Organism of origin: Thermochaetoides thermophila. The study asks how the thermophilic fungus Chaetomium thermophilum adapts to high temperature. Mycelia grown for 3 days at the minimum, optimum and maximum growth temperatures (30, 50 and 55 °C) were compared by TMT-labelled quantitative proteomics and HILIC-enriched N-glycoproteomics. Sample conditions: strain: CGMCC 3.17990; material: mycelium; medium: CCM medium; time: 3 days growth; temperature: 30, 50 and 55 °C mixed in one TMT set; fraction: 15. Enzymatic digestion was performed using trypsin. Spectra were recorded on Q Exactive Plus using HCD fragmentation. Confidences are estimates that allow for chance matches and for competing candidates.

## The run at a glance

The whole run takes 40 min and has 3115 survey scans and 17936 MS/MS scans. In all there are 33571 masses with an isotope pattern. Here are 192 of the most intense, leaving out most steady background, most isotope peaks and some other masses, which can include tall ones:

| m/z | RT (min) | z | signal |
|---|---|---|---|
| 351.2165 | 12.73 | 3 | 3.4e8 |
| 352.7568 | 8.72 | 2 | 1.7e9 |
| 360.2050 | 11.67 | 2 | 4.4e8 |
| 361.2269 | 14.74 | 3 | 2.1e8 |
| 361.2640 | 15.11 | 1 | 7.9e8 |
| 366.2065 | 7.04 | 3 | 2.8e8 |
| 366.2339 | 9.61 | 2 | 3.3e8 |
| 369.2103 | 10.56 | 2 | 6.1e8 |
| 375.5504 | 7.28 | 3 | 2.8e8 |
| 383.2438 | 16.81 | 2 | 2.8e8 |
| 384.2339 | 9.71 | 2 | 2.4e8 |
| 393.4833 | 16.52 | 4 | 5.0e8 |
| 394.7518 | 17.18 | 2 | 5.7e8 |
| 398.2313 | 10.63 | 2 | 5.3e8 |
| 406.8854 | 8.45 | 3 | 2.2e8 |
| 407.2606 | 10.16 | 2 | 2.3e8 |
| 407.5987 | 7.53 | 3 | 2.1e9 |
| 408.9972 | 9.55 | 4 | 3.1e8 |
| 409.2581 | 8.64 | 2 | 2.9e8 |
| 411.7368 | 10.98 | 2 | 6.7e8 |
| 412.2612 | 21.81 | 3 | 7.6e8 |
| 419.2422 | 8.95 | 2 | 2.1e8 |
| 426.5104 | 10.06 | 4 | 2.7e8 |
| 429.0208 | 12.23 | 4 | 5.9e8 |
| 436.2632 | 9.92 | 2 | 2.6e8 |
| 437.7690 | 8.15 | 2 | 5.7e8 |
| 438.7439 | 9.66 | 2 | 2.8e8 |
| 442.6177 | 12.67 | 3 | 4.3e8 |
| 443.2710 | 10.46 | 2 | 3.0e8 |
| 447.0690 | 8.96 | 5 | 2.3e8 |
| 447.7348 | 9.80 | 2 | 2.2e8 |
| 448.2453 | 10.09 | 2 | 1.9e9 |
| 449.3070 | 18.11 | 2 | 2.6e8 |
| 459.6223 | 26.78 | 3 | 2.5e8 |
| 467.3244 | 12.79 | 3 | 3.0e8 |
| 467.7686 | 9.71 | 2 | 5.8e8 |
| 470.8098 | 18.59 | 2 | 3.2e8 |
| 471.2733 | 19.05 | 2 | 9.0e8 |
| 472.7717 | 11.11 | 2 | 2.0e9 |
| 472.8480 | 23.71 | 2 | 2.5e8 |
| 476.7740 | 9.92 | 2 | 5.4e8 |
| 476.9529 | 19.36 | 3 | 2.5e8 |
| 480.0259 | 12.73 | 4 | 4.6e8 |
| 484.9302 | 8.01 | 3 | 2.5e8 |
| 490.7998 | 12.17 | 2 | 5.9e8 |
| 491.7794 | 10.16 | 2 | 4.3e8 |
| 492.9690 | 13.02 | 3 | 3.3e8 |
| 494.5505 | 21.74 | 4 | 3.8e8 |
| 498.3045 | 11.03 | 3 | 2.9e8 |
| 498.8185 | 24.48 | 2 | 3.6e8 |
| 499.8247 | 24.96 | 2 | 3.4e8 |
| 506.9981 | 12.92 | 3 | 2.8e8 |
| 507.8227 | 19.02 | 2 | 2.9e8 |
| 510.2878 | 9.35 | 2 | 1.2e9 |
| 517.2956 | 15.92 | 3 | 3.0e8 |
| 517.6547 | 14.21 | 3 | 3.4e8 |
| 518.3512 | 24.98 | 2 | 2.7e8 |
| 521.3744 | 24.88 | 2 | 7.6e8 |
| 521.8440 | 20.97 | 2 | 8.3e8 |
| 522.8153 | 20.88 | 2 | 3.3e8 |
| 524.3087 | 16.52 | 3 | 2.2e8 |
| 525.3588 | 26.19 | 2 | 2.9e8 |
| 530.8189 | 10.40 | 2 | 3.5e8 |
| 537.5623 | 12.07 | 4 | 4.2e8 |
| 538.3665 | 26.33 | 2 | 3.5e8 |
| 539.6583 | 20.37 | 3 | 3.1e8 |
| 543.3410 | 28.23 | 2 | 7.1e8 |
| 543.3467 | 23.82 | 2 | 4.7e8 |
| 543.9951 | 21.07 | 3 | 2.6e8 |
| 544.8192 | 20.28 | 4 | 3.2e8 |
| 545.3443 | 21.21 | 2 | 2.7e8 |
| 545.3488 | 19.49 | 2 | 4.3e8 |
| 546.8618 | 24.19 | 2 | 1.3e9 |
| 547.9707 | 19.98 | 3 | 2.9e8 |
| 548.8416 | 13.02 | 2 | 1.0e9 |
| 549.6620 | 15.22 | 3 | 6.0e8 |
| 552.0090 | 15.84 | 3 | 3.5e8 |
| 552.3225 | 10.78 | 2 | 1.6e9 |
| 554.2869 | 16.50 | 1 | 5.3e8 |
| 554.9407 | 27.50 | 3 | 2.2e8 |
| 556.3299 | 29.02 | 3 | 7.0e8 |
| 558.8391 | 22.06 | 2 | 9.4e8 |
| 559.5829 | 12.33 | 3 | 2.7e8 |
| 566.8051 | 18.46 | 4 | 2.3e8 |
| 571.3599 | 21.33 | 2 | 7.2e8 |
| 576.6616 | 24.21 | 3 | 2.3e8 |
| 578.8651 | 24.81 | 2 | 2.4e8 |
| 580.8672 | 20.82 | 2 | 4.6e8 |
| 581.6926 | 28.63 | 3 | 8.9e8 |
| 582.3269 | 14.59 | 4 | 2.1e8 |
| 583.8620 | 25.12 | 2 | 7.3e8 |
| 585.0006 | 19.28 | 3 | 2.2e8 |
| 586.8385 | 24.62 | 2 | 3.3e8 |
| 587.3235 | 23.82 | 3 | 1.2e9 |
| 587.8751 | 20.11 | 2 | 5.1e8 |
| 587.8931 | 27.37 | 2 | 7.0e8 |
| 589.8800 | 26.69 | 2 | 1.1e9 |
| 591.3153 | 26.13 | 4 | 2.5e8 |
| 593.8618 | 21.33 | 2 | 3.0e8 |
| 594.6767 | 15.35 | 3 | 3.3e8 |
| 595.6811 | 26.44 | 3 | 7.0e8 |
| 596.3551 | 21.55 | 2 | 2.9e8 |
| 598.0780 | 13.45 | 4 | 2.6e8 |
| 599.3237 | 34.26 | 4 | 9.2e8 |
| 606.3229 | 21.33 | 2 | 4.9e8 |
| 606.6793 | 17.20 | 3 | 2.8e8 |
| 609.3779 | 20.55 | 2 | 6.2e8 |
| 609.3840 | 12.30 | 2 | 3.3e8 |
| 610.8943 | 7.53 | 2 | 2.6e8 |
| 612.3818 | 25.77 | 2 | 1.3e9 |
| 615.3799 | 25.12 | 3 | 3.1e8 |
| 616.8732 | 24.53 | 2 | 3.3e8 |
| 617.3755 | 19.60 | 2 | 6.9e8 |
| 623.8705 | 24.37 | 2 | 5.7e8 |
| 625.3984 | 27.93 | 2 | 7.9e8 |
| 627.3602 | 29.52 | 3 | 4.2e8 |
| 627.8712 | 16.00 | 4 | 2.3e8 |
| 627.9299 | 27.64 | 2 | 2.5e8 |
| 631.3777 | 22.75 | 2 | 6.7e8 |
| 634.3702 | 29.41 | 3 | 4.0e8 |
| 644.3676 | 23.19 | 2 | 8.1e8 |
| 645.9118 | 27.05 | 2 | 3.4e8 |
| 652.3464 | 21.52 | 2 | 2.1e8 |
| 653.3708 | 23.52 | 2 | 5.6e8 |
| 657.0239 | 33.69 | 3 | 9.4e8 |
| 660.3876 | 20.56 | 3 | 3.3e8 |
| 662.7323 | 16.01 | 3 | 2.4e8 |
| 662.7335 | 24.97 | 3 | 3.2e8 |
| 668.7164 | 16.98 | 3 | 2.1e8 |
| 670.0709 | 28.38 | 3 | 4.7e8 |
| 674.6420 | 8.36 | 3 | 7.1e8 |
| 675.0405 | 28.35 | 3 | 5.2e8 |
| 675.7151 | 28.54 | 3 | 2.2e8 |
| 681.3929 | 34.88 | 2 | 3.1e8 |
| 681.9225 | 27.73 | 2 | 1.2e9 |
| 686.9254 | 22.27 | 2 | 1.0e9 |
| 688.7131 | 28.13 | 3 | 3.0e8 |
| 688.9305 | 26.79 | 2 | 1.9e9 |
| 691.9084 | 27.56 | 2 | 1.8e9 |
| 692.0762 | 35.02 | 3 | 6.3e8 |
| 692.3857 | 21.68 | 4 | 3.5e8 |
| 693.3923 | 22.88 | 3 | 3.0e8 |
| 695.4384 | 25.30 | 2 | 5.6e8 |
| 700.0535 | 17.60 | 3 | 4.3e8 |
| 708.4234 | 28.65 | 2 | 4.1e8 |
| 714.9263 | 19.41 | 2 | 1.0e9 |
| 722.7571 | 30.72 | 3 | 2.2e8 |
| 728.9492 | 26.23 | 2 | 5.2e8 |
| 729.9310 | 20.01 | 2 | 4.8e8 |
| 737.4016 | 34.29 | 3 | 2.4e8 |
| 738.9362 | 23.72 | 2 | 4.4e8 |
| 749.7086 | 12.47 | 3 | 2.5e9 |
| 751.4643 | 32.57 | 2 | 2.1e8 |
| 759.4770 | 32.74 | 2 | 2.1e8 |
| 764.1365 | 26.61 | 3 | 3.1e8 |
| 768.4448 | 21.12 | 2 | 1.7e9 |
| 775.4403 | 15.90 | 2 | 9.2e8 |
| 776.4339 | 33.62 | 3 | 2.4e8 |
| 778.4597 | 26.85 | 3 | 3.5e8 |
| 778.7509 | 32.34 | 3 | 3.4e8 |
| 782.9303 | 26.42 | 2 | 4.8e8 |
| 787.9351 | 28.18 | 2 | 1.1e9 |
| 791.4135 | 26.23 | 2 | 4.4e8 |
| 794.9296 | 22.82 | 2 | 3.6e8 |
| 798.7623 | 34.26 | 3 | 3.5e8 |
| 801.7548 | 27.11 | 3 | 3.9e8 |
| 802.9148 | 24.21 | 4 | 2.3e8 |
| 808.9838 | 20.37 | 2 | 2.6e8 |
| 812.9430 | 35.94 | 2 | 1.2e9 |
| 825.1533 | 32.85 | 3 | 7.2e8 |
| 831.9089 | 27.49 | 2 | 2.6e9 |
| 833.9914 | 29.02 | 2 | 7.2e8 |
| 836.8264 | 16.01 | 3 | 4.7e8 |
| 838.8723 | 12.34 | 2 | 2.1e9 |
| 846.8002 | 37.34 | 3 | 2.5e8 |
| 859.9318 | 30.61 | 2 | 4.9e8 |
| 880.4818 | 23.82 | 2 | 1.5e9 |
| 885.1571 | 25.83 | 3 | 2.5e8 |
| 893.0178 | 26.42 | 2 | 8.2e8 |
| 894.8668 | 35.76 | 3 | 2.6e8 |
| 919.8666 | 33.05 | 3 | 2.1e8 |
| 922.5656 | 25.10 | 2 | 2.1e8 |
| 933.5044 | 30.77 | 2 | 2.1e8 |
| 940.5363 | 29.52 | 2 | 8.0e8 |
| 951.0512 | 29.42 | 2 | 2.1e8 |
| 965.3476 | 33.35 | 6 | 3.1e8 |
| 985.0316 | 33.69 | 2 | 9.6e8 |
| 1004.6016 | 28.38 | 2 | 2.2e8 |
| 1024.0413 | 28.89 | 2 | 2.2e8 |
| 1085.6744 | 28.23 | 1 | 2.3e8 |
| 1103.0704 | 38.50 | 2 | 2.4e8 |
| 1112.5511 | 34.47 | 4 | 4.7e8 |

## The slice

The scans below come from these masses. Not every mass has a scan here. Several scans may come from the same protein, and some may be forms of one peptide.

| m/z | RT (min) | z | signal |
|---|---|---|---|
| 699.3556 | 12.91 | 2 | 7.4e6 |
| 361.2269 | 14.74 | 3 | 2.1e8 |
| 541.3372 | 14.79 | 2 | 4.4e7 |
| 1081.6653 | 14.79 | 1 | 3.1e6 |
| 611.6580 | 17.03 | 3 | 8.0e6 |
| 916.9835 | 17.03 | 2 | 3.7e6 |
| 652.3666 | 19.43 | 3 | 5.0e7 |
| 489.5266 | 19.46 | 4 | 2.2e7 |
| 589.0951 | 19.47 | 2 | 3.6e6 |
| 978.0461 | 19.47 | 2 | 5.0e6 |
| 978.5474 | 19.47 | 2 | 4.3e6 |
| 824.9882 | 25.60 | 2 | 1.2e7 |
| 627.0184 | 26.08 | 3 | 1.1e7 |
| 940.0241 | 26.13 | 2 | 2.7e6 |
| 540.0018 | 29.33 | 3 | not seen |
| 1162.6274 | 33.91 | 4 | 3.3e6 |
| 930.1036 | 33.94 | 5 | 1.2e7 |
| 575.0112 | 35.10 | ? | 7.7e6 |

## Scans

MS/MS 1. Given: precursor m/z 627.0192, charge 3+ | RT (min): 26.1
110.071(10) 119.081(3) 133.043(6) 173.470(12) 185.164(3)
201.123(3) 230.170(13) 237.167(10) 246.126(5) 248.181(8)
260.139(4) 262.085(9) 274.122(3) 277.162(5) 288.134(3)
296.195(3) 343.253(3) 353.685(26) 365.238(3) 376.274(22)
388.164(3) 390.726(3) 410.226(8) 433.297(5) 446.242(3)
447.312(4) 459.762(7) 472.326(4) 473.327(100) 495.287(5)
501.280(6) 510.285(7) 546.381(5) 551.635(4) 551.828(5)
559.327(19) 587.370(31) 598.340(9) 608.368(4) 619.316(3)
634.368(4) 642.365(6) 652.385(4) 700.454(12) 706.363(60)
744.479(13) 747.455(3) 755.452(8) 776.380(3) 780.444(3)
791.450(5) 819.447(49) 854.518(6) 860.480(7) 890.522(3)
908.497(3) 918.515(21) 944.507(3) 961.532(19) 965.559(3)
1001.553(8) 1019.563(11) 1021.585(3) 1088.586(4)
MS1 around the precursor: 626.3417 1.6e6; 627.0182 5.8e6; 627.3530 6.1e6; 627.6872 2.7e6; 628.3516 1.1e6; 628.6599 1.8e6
Assignment: [TMT6plex]-ESLM[Oxidation]LVTC[Carbamidomethyl]LNPK[TMT6plex]
Match confidence: 0.99
From: fumarate hydratase (CTHT_0012530, G0S168, Chaetomium thermophilum)
Peak labels: 473.327: y2+, 706.363: b4+, 819.447: b5+, 587.370: y3+, 376.274: y1+, 918.515: b6+, 961.532: y6+, 559.327: b3+, 230.170: whole tag, 700.454: y4+, 1019.563: b7+, 237.167: y2++, 262.085: int(TC[Carbamidomethyl]), 755.452: b5-CH4SO+, 1001.553: b7-H2O+, 860.480: y5+, 133.043: C(cam) immonium, 854.518: b6-CH4SO+, 642.365: b4-CH4SO+, 791.450: a5+, 246.126: int(C[Carbamidomethyl]L-CO), 274.122: int(C[Carbamidomethyl]L), 890.522: a6+, 201.123: int(SL), 944.507: y6-NH3+, 446.242: b2+, 388.164: int(C[Carbamidomethyl]LN)
Probable second peptide in the scan: [TMT6plex]-LPPDQQLLPTVAK[TMT6plex], 3+, precursor 626.72. Ions: 447.312: y2+, 546.381: y3+, 652.385: b4+, 744.479: y5+, 780.444: b5+, 908.497: b6+, 1021.585: b7+

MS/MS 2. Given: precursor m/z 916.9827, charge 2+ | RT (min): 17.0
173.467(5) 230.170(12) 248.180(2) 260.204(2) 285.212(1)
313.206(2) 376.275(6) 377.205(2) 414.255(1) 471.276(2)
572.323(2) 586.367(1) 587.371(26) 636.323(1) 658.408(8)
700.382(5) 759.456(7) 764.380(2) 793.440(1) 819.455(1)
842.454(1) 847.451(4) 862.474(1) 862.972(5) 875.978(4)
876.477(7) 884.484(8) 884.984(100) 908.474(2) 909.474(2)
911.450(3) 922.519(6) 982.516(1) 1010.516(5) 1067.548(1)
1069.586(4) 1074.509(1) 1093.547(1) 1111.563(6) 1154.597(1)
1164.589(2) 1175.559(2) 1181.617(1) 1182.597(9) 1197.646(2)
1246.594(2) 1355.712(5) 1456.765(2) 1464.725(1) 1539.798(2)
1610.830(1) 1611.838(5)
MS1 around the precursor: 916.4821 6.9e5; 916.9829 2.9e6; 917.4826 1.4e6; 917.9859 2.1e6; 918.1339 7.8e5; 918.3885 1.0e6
Assignment: [TMT6plex]-M[Oxidation]TGTQFYTAPNK[TMT6plex]
Match confidence: 0.99
From: fumarate hydratase (CTHT_0012530, G0S168, Chaetomium thermophilum)
Peak labels: 884.984: precursor-CH4SO++, 587.371: y3+, 230.170: whole tag, 1182.597: b9-CH4SO+, 658.408: y4+, 759.456: y5+, 922.519: y6+, 1111.563: b8-CH4SO+, 376.275: y1+, 1355.712: y10+, 1010.516: b7-CH4SO+, 700.382: b5-CH4SO+, 847.451: b6-CH4SO+, 1069.586: y7+, 911.450: b6+, 1175.559: b8+, 1197.646: y8+, 1456.765: y11+, 1246.594: b9+, 572.323: b4-CH4SO+, 764.380: b5+, 908.474: precursor-NH3++, 377.205: b1+, 471.276: b3-CH4SO+, 1074.509: b7+, 414.255: b2-CH4SO+, 636.323: b4+

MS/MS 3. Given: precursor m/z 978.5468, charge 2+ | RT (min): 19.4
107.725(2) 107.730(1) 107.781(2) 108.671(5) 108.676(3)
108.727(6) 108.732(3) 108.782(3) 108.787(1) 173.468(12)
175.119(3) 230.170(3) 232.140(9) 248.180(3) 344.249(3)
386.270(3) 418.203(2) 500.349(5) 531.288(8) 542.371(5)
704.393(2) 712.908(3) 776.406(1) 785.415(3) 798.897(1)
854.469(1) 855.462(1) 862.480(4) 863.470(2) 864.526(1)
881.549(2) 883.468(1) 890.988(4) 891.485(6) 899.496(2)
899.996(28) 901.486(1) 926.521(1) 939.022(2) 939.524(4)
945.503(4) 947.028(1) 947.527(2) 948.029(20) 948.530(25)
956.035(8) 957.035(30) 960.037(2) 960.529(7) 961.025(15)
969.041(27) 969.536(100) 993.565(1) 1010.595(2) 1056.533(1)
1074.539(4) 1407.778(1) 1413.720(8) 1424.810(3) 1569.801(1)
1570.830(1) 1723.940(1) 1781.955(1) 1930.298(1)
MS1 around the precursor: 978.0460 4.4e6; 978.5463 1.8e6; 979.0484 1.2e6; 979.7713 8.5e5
Assignment: [TMT6plex]-RRPIEETLAEIGEGR at M+1
Match confidence: 0.99
From: NADH-ubiquinone oxidoreductase-like protein (CTHT_0016630, G0S2B3, Chaetomium thermophilum)
Peak labels: 969.536: precursor-NH3++, 969.041: precursor-H2O++, 232.140: y2+, 1413.720: y13+, 531.288: y5+, 891.485: b14++ 13C, 542.371: b2+, 890.988: b14++, 862.480: b13++, 1074.539: y10+, 945.503: y9+, 386.270: b1+, 230.170: whole tag, 175.119: y1+, 712.908: b10++, 1424.810: b10+, 785.415: y14++, 881.549: b5+, 1010.595: b6+, 704.393: b10-NH3++, 418.203: y4+, 1407.778: b10-NH3+, 1056.533: y10-H2O+, 993.565: b6-NH3+, 864.526: b5-NH3+, 1723.940: b13+, 776.406: y14-H2O++

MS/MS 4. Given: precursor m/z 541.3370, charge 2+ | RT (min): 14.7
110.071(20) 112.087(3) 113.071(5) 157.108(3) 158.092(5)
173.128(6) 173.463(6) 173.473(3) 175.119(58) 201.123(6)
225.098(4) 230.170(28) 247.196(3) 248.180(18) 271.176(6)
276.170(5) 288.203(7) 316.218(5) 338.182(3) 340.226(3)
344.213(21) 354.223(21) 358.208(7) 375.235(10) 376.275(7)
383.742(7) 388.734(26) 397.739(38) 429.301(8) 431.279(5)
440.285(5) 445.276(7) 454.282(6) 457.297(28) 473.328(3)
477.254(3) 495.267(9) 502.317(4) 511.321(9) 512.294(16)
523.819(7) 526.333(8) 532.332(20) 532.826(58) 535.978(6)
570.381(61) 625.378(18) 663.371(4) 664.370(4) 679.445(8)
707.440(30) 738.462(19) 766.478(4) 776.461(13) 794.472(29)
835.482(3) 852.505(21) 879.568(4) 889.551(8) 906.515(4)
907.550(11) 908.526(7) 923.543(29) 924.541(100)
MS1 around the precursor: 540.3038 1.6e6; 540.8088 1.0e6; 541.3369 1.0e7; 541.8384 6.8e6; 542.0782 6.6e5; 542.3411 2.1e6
Assignment: [TMT6plex]-NLLHSIR
Match confidence: 0.99
From: fumarate hydratase (CTHT_0012530, G0S168, Chaetomium thermophilum)
Peak labels: 570.381: b3+, 532.826: precursor-NH3++, 175.119: y1+, 397.739: b5++, 707.440: b4+, 794.472: b5+, 230.170: whole tag, 457.297: b2+, 388.734: b5-H2O++, 354.223: b4++, 344.213: b1+, 532.332: precursor-H2O++, 110.071: H immonium, 738.462: y6+, 625.378: y5+, 512.294: y4+, 776.461: b5-H2O+, 907.550: b6+, 375.235: y3+, 495.267: y4-NH3+, 429.301: a2+, 889.551: b6-H2O+, 679.445: a4+, 445.276: b6-H2O++, 358.208: y3-NH3+, 288.203: y2+, 173.128: int(SI-CO), 201.123: int(SI), 454.282: b6++, 271.176: y2-NH3+, 158.092: y1-NH3+, 316.218: a1+, 766.478: a5+, 225.098: int(HS), 112.087: R-NH3 immonium, 338.182: int(LHS), 157.108: y1-H2O+

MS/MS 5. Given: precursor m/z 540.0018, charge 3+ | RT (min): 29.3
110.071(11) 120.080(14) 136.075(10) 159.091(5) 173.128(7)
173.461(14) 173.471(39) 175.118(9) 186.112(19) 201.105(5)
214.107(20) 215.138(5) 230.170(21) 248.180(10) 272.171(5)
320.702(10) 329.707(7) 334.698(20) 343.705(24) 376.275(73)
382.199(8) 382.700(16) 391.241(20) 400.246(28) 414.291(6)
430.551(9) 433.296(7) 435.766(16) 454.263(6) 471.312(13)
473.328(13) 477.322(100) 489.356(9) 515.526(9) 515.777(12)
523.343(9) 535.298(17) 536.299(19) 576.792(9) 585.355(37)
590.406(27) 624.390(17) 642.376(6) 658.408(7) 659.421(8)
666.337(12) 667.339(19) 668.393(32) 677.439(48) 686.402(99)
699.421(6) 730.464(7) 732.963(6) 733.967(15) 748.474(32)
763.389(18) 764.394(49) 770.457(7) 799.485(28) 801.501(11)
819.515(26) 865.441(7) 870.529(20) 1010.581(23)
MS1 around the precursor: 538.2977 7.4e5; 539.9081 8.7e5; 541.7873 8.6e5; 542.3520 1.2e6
Assignment: [TMT6plex]-GALNTLAASLTK[TMT6plex]
Match confidence: 0.99
From: fumarate hydratase (CTHT_0012530, G0S168, Chaetomium thermophilum)
Peak labels: 477.322: y2+, 686.402: b5+, 376.275: y1+, 677.439: y4+, 585.355: b4+, 748.474: y5+, 668.393: b5-H2O+, 799.485: b6+, 590.406: y3+, 819.515: y6+, 1010.581: b9-H2O+, 230.170: whole tag, 870.529: b7+, 471.312: b3+, 801.501: y6-H2O+, 659.421: y4-H2O+, 730.464: y5-H2O+, 658.408: a5+, 215.138: int(TL)

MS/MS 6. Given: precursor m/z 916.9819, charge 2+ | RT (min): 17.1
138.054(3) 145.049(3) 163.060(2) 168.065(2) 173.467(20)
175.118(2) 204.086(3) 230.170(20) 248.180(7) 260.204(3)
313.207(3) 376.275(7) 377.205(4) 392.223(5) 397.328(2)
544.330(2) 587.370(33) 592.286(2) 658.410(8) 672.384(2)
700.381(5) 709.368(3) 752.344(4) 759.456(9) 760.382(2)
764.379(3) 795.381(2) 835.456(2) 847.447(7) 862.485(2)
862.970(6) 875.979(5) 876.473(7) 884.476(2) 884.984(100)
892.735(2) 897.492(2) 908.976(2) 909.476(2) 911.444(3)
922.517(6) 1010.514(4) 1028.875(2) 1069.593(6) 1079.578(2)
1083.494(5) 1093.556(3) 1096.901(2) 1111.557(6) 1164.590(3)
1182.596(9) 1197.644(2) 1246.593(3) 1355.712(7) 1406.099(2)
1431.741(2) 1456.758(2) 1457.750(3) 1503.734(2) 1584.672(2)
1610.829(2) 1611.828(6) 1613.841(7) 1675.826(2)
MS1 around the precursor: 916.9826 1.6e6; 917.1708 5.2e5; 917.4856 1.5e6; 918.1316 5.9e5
The same precursor as scan 2 and at about the same time. Shared peaks include scan 2's y3+, y4+, y5+, y6+, y7+, y8+, y10+ and y11+.
Assignment: [TMT6plex]-M[Oxidation]TGTQFYTAPNK[TMT6plex]
Match confidence: 0.99
From: fumarate hydratase (CTHT_0012530, G0S168, Chaetomium thermophilum)
Peak labels: 884.984: precursor-CH4SO++, 587.370: y3+, 230.170: whole tag, 1182.596: b9-CH4SO+, 759.456: y5+, 658.410: y4+, 847.447: b6-CH4SO+, 376.275: y1+, 1355.712: y10+, 922.517: y6+, 1111.557: b8-CH4SO+, 1069.593: y7+, 700.381: b5-CH4SO+, 377.205: b1+, 1010.514: b7-CH4SO+, 1246.593: b9+, 1457.750: y11+ 13C, 764.379: b5+, 911.444: b6+, 1456.758: y11+, 1197.644: y8+

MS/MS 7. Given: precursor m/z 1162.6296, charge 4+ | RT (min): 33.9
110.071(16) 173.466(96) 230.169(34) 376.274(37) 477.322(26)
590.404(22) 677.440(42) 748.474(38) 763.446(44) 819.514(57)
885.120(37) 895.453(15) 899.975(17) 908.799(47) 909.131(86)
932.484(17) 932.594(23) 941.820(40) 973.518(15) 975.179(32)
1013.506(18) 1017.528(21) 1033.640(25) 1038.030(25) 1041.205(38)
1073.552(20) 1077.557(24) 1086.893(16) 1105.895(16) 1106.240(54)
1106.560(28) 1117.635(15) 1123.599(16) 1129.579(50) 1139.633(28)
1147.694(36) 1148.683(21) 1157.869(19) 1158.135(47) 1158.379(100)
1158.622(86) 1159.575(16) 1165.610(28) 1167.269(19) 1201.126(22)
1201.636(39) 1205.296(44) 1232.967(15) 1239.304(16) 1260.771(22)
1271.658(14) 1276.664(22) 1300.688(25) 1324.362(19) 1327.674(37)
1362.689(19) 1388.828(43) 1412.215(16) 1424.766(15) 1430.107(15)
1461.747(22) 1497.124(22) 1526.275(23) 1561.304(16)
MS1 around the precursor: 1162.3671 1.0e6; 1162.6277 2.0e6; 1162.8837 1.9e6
Assignment: [TMT6plex]-MTGTQFYTAPNK[TMT6plex]FEALAAHDAVVQAHGALNTLAASLTK[TMT6plex] at M+1
Match confidence: 0.98
From: fumarate hydratase (CTHT_0012530, G0S168, Chaetomium thermophilum)
Peak labels: 1158.379: precursor-NH3++++ 13C, 909.131: b21+++ 13C, 1158.622: precursor-NH3++++ 13C2, 819.514: y6+, 1129.579: b28+++, 908.799: b21+++, 1158.135: precursor-NH3++++, 1205.296: b30+++, 763.446: y13++, 1388.828: y12+, 677.440: y4+, 941.820: b22+++, 1201.636: b18++ 13C, 1041.205: b25+++, 748.474: y5+, 885.120: b20+++, 376.274: y1+, 1147.694: y9+, 230.169: whole tag, 1165.610: b17++, 1139.633: y29+++, 477.322: y2+, 1033.640: y8+, 1038.030: b14++, 932.594: y7+, 1276.664: b32+++, 590.404: y3+, 1201.126: b18++, 1260.771: y10+, 1461.747: b23++, 1017.528: b24+++, 1073.552: b15++, 1167.269: b29+++, 1362.689: b21++, 1157.869: precursor-H2O++++, 899.975: b12++, 1105.895: b27+++, 1086.893: b26+++, 1159.575: b8+, 1561.304: b25++, 1412.215: b22++, 110.071: H immonium, 1424.766: y26++, 973.518: b13++, 895.453: b6+

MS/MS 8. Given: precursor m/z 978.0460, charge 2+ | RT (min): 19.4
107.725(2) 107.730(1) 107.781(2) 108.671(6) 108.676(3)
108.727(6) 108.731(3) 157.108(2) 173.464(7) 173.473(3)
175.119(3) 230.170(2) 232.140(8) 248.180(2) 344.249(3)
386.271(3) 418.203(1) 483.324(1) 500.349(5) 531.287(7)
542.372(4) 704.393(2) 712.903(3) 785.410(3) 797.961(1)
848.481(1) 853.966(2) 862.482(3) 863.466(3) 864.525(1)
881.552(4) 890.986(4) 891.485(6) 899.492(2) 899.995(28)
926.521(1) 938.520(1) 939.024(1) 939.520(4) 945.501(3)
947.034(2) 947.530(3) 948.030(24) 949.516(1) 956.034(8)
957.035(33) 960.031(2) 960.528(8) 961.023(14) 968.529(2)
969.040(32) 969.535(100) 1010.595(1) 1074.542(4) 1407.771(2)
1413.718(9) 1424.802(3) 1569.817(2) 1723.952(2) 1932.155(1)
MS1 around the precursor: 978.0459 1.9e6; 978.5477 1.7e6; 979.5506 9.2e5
Assignment: [TMT6plex]-RRPIEETLAEIGEGR
Match confidence: 0.99
From: NADH-ubiquinone oxidoreductase-like protein (CTHT_0016630, G0S2B3, Chaetomium thermophilum)
Peak labels: 969.535: precursor-NH3++, 969.040: precursor-H2O++, 1413.718: y13+, 232.140: y2+, 531.287: y5+, 891.485: b14++ 13C, 1074.542: y10+, 542.372: b2+, 890.986: b14++, 881.552: b5+, 712.903: b10++, 175.119: y1+, 785.410: y14++, 945.501: y9+, 862.482: b13++, 386.271: b1+, 1424.802: b10+, 230.170: whole tag, 1407.771: b10-NH3+, 853.966: b13-NH3++, 1723.952: b13+, 704.393: b10-NH3++, 157.108: y1-H2O+, 1569.817: y14+, 864.525: b5-NH3+, 1010.595: b6+, 797.961: b12++, 418.203: y4+

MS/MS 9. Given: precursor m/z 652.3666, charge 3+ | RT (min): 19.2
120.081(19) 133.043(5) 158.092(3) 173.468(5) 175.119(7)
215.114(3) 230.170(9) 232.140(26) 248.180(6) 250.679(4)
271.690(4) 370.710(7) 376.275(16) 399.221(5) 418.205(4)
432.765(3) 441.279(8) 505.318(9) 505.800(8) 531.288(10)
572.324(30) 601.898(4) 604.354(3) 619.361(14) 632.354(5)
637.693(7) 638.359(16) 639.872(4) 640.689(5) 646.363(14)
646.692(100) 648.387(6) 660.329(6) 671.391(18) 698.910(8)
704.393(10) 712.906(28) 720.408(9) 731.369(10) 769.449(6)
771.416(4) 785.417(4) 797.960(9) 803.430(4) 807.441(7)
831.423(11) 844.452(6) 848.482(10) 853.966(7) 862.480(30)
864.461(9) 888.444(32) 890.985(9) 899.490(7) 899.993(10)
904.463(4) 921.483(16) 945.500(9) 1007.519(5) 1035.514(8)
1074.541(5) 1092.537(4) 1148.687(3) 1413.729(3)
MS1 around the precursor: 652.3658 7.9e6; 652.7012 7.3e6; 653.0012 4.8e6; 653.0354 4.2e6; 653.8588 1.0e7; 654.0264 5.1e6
Same neutral mass as scan 8, in a different charge state and at about the same time. The peaks in common include scan 8's y1+, y2+, y4+, y5+, y9+, y10+, y13+ and y14++.
Assignment: [TMT6plex]-RRPIEETLAEIGEGR
Match confidence: 0.99
From: NADH-ubiquinone oxidoreductase-like protein (CTHT_0016630, G0S2B3, Chaetomium thermophilum)
Peak labels: 646.692: precursor-NH3+++, 862.480: b13++, 712.906: b10++, 232.140: y2+, 646.363: precursor-H2O+++, 731.369: y7+, 531.288: y5+, 704.393: b10-NH3++, 945.500: y9+, 797.960: b12++, 890.985: b14++, 230.170: whole tag, 505.800: b6++, 441.279: b5++, 853.966: b13-NH3++, 175.119: y1+, 648.387: b9++, 660.329: y6+, 844.452: y8+, 769.449: b11++, 1074.541: y10+, 418.205: y4+, 639.872: b9-NH3++, 785.417: y14++, 271.690: b2++, 158.092: y1-NH3+, 432.765: b5-NH3++, 215.114: y2-NH3+, 1413.729: y13+, 604.354: b8-NH3++

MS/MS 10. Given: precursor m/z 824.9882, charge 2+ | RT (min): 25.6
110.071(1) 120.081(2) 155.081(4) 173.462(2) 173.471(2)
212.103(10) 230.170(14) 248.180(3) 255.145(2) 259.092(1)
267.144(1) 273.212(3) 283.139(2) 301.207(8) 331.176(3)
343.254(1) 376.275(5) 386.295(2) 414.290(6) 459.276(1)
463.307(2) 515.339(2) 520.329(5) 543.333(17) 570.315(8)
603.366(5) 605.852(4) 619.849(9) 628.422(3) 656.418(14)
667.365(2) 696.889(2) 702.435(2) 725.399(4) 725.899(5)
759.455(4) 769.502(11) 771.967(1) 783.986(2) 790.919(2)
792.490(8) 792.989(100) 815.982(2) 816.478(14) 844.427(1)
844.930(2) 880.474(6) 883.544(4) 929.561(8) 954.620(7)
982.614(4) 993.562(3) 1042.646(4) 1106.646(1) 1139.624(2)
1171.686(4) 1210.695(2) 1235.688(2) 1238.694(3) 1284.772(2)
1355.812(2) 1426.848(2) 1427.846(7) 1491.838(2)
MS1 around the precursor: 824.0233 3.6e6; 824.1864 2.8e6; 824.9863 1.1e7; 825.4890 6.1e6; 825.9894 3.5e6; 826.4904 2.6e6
Assignment: [TMT6plex]-AIEILGGVM[Oxidation]GSK[TMT6plex]
Match confidence: 0.99
From: fumarate hydratase (CTHT_0012530, G0S168, Chaetomium thermophilum)
Peak labels: 792.989: precursor-CH4SO++, 543.333: b3+, 816.478: precursor-NH3++, 656.418: b4+, 230.170: whole tag, 769.502: b5+, 929.561: y8-CH4SO+, 301.207: b1+, 954.620: a8+, 880.474: y7+, 414.290: b2+, 603.366: y4-CH4SO+, 376.275: y1+, 520.329: y3+, 883.544: b7+, 1171.686: y10-CH4SO+, 1042.646: y9-CH4SO+, 759.455: y6-CH4SO+, 982.614: b8+, 993.562: y8+, 273.212: a1+, 628.422: a4+, 386.295: a2+, 1284.772: y11-CH4SO+, 815.982: precursor-H2O++, 463.307: y2+, 667.365: y4+, 515.339: a3+, 1235.688: y10+, 702.435: y5-CH4SO+, 1106.646: y9+

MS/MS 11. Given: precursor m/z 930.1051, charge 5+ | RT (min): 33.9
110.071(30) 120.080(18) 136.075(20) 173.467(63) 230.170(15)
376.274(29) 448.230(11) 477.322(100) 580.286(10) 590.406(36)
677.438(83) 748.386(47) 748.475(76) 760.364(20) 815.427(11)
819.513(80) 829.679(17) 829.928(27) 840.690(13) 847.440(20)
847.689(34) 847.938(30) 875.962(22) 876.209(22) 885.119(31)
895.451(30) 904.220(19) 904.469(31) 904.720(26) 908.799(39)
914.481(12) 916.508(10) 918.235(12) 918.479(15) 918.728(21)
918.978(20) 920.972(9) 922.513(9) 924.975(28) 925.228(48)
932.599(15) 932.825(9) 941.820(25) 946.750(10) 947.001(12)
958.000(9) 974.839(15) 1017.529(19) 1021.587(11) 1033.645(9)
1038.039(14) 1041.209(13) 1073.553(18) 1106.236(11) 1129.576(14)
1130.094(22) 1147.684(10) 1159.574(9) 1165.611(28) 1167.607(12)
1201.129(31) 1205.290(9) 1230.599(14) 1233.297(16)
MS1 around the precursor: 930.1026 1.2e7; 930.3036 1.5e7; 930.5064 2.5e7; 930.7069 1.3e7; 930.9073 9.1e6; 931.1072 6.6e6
Relative to scan 5, the neutral mass is about 3028.51 Da heavier. Shared peaks include scan 5's y1+, y2+, y3+, y4+, y5+ and y6+.
Assignment: [TMT6plex]-MTGTQFYTAPNK[TMT6plex]FEALAAHDAVVQAHGALNTLAASLTK[TMT6plex]
Match confidence: 0.99
From: fumarate hydratase (CTHT_0012530, G0S168, Chaetomium thermophilum)
Peak labels: 477.322: y2+, 677.438: y4+, 819.513: y6+, 748.475: y5+, 748.386: b5+, 908.799: b21+++, 590.406: y3+, 1201.129: b18++, 885.119: b20+++, 895.451: b6+, 110.071: H immonium, 376.274: y1+, 1165.611: b17++, 941.820: b22+++, 1130.094: b16++, 136.075: Y immonium, 1017.529: b24+++, 1073.553: b15++, 120.080: F immonium, 932.599: y7+, 230.170: whole tag, 974.839: b23+++, 1230.599: b9+, 1129.576: b28+++, 1038.039: b14++, 1041.209: b25+++, 916.508: int(PNK[TMT6plex]FEA), 1147.684: y9+, 1205.290: b30+++, 1033.645: y8+

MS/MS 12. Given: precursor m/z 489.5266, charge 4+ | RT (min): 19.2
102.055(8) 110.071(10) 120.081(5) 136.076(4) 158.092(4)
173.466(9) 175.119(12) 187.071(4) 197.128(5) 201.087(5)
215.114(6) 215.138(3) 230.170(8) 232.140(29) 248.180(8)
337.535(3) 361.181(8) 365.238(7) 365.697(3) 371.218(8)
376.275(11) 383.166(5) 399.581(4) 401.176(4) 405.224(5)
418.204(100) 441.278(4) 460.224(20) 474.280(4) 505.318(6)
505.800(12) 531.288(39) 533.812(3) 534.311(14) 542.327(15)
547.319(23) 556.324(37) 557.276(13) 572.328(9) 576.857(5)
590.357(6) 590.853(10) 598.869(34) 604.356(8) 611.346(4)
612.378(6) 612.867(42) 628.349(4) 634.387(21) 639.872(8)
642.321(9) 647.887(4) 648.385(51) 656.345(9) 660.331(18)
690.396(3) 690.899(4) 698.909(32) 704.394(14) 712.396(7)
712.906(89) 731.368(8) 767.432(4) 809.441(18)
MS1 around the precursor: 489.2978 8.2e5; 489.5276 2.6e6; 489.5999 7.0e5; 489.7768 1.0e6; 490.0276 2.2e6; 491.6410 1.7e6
The same neutral mass as scan 8, in a different charge state and at about the same time. The peaks in common include scan 8's b10++, y1+, y2+, y4+ and y5+.
Assignment: [TMT6plex]-RRPIEETLAEIGEGR
Match confidence: 0.99
From: NADH-ubiquinone oxidoreductase-like protein (CTHT_0016630, G0S2B3, Chaetomium thermophilum)
Peak labels: 418.204: y4+, 712.906: b10++, 648.385: b9++, 612.867: b8++, 531.288: y5+, 556.324: b7++, 232.140: y2+, 547.319: b7-H2O++, 660.331: y6+, 704.394: b10-NH3++, 505.800: b6++, 175.119: y1+, 642.321: y6-H2O+, 361.181: y3+, 102.055: E immonium, 639.872: b9-NH3++, 230.170: whole tag, 371.218: b7+++, 604.356: b8-NH3++, 731.368: y7+, 215.114: y2-NH3+, 201.087: int(AE), 197.128: int(TL-H2O), 187.071: int(GE), 441.278: b5++, 158.092: y1-NH3+, 401.176: y4-NH3+, 337.535: b6+++, 215.138: int(TL)

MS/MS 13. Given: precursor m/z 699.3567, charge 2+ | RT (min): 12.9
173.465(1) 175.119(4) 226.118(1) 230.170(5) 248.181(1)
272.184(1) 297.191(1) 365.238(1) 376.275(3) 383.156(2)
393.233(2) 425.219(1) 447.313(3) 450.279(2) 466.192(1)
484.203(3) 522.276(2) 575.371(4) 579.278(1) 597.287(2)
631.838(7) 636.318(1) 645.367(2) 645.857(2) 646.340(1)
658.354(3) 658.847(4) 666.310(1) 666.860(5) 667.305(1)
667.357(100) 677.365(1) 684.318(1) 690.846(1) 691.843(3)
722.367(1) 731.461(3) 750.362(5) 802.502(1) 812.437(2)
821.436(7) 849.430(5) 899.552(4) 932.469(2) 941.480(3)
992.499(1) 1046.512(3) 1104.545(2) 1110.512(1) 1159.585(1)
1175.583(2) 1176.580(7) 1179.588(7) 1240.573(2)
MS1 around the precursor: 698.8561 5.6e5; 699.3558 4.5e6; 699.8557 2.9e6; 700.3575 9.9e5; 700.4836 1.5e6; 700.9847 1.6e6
Assignment: [TMT6plex]-YENNVM[Oxidation]NIR
Match confidence: 0.90
From: Serine/threonine-protein phosphatase (CTHT_0067500, G0SGT5, Chaetomium thermophilum)
Peak labels: 667.357: precursor-CH4SO++, 821.436: a5+, 750.362: b4+, 230.170: whole tag, 849.430: b5+, 175.119: y1+, 941.480: y8-CH4SO+, 1046.512: b7-CH4SO+, 522.276: b2+, 393.233: b1+, 812.437: y7-CH4SO+, 932.469: b6-CH4SO+, 722.367: a4+, 365.238: a1+, 636.318: b3+, 690.846: precursor-NH3++, 1110.512: b7+

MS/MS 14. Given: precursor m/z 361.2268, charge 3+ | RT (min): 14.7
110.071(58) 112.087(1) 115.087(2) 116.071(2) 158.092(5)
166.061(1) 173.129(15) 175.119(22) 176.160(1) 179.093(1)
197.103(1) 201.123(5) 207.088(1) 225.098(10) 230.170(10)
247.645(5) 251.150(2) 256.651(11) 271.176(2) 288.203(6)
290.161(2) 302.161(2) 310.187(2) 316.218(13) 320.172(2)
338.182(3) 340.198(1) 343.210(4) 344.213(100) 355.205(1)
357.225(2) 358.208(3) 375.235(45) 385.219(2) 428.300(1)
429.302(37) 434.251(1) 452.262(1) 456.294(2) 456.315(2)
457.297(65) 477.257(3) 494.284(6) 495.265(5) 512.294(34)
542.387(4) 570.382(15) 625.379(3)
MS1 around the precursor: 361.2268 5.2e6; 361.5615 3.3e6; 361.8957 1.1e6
The same neutral mass as scan 4, at another charge and at about the same time. The peaks in common include that scan's b1+, b2+, b3+, y1+, y2+, y3+, y4+ and y5+.
Assignment: [TMT6plex]-NLLHSIR
Match confidence: 0.99
From: fumarate hydratase (CTHT_0012530, G0S168, Chaetomium thermophilum)
Peak labels: 344.213: b1+, 457.297: b2+, 110.071: H immonium, 375.235: y3+, 429.302: a2+, 512.294: y4+, 175.119: y1+, 570.382: b3+, 173.129: int(SI-CO), 316.218: a1+, 256.651: y4++, 225.098: int(HS), 230.170: whole tag, 288.203: y2+, 494.284: y4-H2O+, 158.092: y1-NH3+, 201.123: int(SI), 495.265: y4-NH3+, 247.645: y4-H2O++, 542.387: a3+, 625.379: y5+, 358.208: y3-NH3+, 338.182: int(LHS), 271.176: y2-NH3+, 357.225: y3-H2O+, 251.150: int(LH), 320.172: int(LHS-H2O), 112.087: R-NH3 immonium, 207.088: int(HS-H2O), 197.103: int(HS-CO)

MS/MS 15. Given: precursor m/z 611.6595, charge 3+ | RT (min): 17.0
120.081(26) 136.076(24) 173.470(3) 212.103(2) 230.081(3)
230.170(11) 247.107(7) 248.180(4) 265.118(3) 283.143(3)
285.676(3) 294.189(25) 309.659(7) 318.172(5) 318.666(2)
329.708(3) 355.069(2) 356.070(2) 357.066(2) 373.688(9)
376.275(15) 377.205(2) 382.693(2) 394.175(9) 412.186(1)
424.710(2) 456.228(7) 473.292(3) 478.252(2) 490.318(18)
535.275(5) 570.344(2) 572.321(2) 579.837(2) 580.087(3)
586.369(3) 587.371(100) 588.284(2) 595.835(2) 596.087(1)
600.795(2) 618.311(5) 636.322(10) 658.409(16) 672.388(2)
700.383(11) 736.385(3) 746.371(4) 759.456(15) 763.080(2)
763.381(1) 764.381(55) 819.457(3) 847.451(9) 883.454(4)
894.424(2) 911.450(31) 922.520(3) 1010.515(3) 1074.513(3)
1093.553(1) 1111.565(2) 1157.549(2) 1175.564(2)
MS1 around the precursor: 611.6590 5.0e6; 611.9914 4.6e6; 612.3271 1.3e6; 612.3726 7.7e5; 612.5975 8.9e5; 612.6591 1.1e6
The same neutral mass as scan 2, at another charge and at about the same time. Recurring here: that scan's b6+, b7+, b8+, y1+, y3+, y4+, y5+ and y6+.
Assignment: [TMT6plex]-M[Oxidation]TGTQFYTAPNK[TMT6plex]
Match confidence: 0.99
From: fumarate hydratase (CTHT_0012530, G0S168, Chaetomium thermophilum)
Peak labels: 587.371: y3+, 764.381: b5+, 911.450: b6+, 120.081: F immonium, 294.189: y3++, 136.076: Y immonium, 490.318: y2+, 658.409: y4+, 376.275: y1+, 759.456: y5+, 700.383: b5-CH4SO+, 230.170: whole tag, 636.322: b4+, 847.451: b6-CH4SO+, 394.175: int(FYT-H2O), 247.107: int(YT-H2O), 535.275: b3+, 618.311: b4-H2O+, 883.454: a6+, 746.371: b5-H2O+, 922.520: y6+, 1074.513: b7+, 265.118: int(YT), 736.385: a5+, 1010.515: b7-CH4SO+, 473.292: y2-NH3+, 285.676: y3-NH3++, 329.708: y4++, 572.321: b4-CH4SO+, 1157.549: b8-H2O+, 212.103: int(PN), 570.344: y3-NH3+, 377.205: b1+, 894.424: b6-NH3+, 1111.565: b8-CH4SO+, 478.252: b2+, 1175.564: b8+, 412.186: int(FYT)

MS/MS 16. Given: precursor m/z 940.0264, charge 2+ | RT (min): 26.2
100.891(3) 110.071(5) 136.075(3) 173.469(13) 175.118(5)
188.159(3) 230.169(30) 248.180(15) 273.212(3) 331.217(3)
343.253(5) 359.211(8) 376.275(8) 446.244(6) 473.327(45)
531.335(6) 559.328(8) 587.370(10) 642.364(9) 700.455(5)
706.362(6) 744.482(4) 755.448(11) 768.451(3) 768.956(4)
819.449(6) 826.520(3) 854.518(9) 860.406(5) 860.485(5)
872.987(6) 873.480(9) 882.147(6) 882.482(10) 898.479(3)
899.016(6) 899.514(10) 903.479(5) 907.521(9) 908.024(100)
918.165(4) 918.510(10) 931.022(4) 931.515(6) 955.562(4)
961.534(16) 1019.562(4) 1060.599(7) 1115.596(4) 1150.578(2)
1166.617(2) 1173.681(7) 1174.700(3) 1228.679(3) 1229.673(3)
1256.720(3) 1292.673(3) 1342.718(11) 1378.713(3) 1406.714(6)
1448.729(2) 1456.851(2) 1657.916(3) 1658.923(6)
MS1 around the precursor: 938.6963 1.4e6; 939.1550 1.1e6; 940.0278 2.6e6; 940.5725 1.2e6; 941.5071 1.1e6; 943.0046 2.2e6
The same neutral mass as scan 1, at another charge and at about the same time. Shared peaks include that scan's b6+, b7+, y1+, y2+, y3+, y4+, y5+ and y6+.
Assignment: [TMT6plex]-ESLM[Oxidation]LVTC[Carbamidomethyl]LNPK[TMT6plex]
Match confidence: 0.99
From: fumarate hydratase (CTHT_0012530, G0S168, Chaetomium thermophilum)
Peak labels: 908.024: precursor-CH4SO++, 473.327: y2+, 230.169: whole tag, 961.534: y6+, 755.448: b5-CH4SO+, 1342.718: b10-CH4SO+, 918.510: b6+, 587.370: y3+, 642.364: b4-CH4SO+, 854.518: b6-CH4SO+, 376.275: y1+, 359.211: b1+, 559.328: b3+, 1060.599: y7+, 1173.681: y8+, 446.244: b2+, 706.362: b4+, 931.515: precursor-NH3++, 531.335: a3+, 819.449: b5+, 1406.714: b10+, 860.485: y5+, 700.455: y4+, 931.022: precursor-H2O++, 1019.562: b7+, 1115.596: b8-CH4SO+, 955.562: b7-CH4SO+, 331.217: a1+, 1256.720: y9-CH4SO+, 1292.673: b9+, 1229.673: b9-CH4SO+ 13C, 1228.679: b9-CH4SO+

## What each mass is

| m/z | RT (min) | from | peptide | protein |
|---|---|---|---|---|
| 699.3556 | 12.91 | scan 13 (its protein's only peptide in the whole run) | [TMT6plex]-YENNVM[Oxidation]NIR | Serine/threonine-protein phosphatase (G0SGT5) (rests on one peptide) |
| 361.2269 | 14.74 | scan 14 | [TMT6plex]-NLLHSIR | fumarate hydratase (G0S168) |
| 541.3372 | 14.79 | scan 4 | [TMT6plex]-NLLHSIR | fumarate hydratase (G0S168) |
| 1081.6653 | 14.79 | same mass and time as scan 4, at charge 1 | [TMT6plex]-NLLHSIR | fumarate hydratase (G0S168) |
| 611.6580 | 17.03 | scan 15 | [TMT6plex]-M[Oxidation]TGTQFYTAPNK[TMT6plex] | fumarate hydratase (G0S168) |
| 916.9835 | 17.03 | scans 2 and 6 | [TMT6plex]-M[Oxidation]TGTQFYTAPNK[TMT6plex] | fumarate hydratase (G0S168) |
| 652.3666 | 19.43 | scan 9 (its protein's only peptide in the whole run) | [TMT6plex]-RRPIEETLAEIGEGR | NADH-ubiquinone oxidoreductase-like protein (G0S2B3) (rests on one peptide) |
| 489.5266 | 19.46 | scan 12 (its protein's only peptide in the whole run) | [TMT6plex]-RRPIEETLAEIGEGR | NADH-ubiquinone oxidoreductase-like protein (G0S2B3) (rests on one peptide) |
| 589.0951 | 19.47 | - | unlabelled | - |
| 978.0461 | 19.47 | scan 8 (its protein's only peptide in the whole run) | [TMT6plex]-RRPIEETLAEIGEGR | NADH-ubiquinone oxidoreductase-like protein (G0S2B3) (rests on one peptide) |
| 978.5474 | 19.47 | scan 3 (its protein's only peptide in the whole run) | [TMT6plex]-RRPIEETLAEIGEGR at M+1 | NADH-ubiquinone oxidoreductase-like protein (G0S2B3) (rests on one peptide) |
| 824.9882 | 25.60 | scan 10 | [TMT6plex]-AIEILGGVM[Oxidation]GSK[TMT6plex] | fumarate hydratase (G0S168) |
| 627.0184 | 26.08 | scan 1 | [TMT6plex]-ESLM[Oxidation]LVTC[Carbamidomethyl]LNPK[TMT6plex] | fumarate hydratase (G0S168) |
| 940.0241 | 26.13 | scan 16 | [TMT6plex]-ESLM[Oxidation]LVTC[Carbamidomethyl]LNPK[TMT6plex] | fumarate hydratase (G0S168) |
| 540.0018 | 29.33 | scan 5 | [TMT6plex]-GALNTLAASLTK[TMT6plex] | fumarate hydratase (G0S168) |
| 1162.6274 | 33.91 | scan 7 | [TMT6plex]-MTGTQFYTAPNK[TMT6plex]FEALAAHDAVVQAHGALNTLAASLTK[TMT6plex] at M+1 | fumarate hydratase (G0S168) |
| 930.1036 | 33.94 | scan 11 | [TMT6plex]-MTGTQFYTAPNK[TMT6plex]FEALAAHDAVVQAHGALNTLAASLTK[TMT6plex] | fumarate hydratase (G0S168) |
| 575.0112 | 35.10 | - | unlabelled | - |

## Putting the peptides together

- Scans 1, 2, 4, 5, 6, 7, 10, 11, 14, 15 and 16: 6 peptides of fumarate hydratase (CTHT_0012530, G0S168, Chaetomium thermophilum). These scans cover residues 189-200, 330-367, 445-451 and 481-492 of its 544 residues.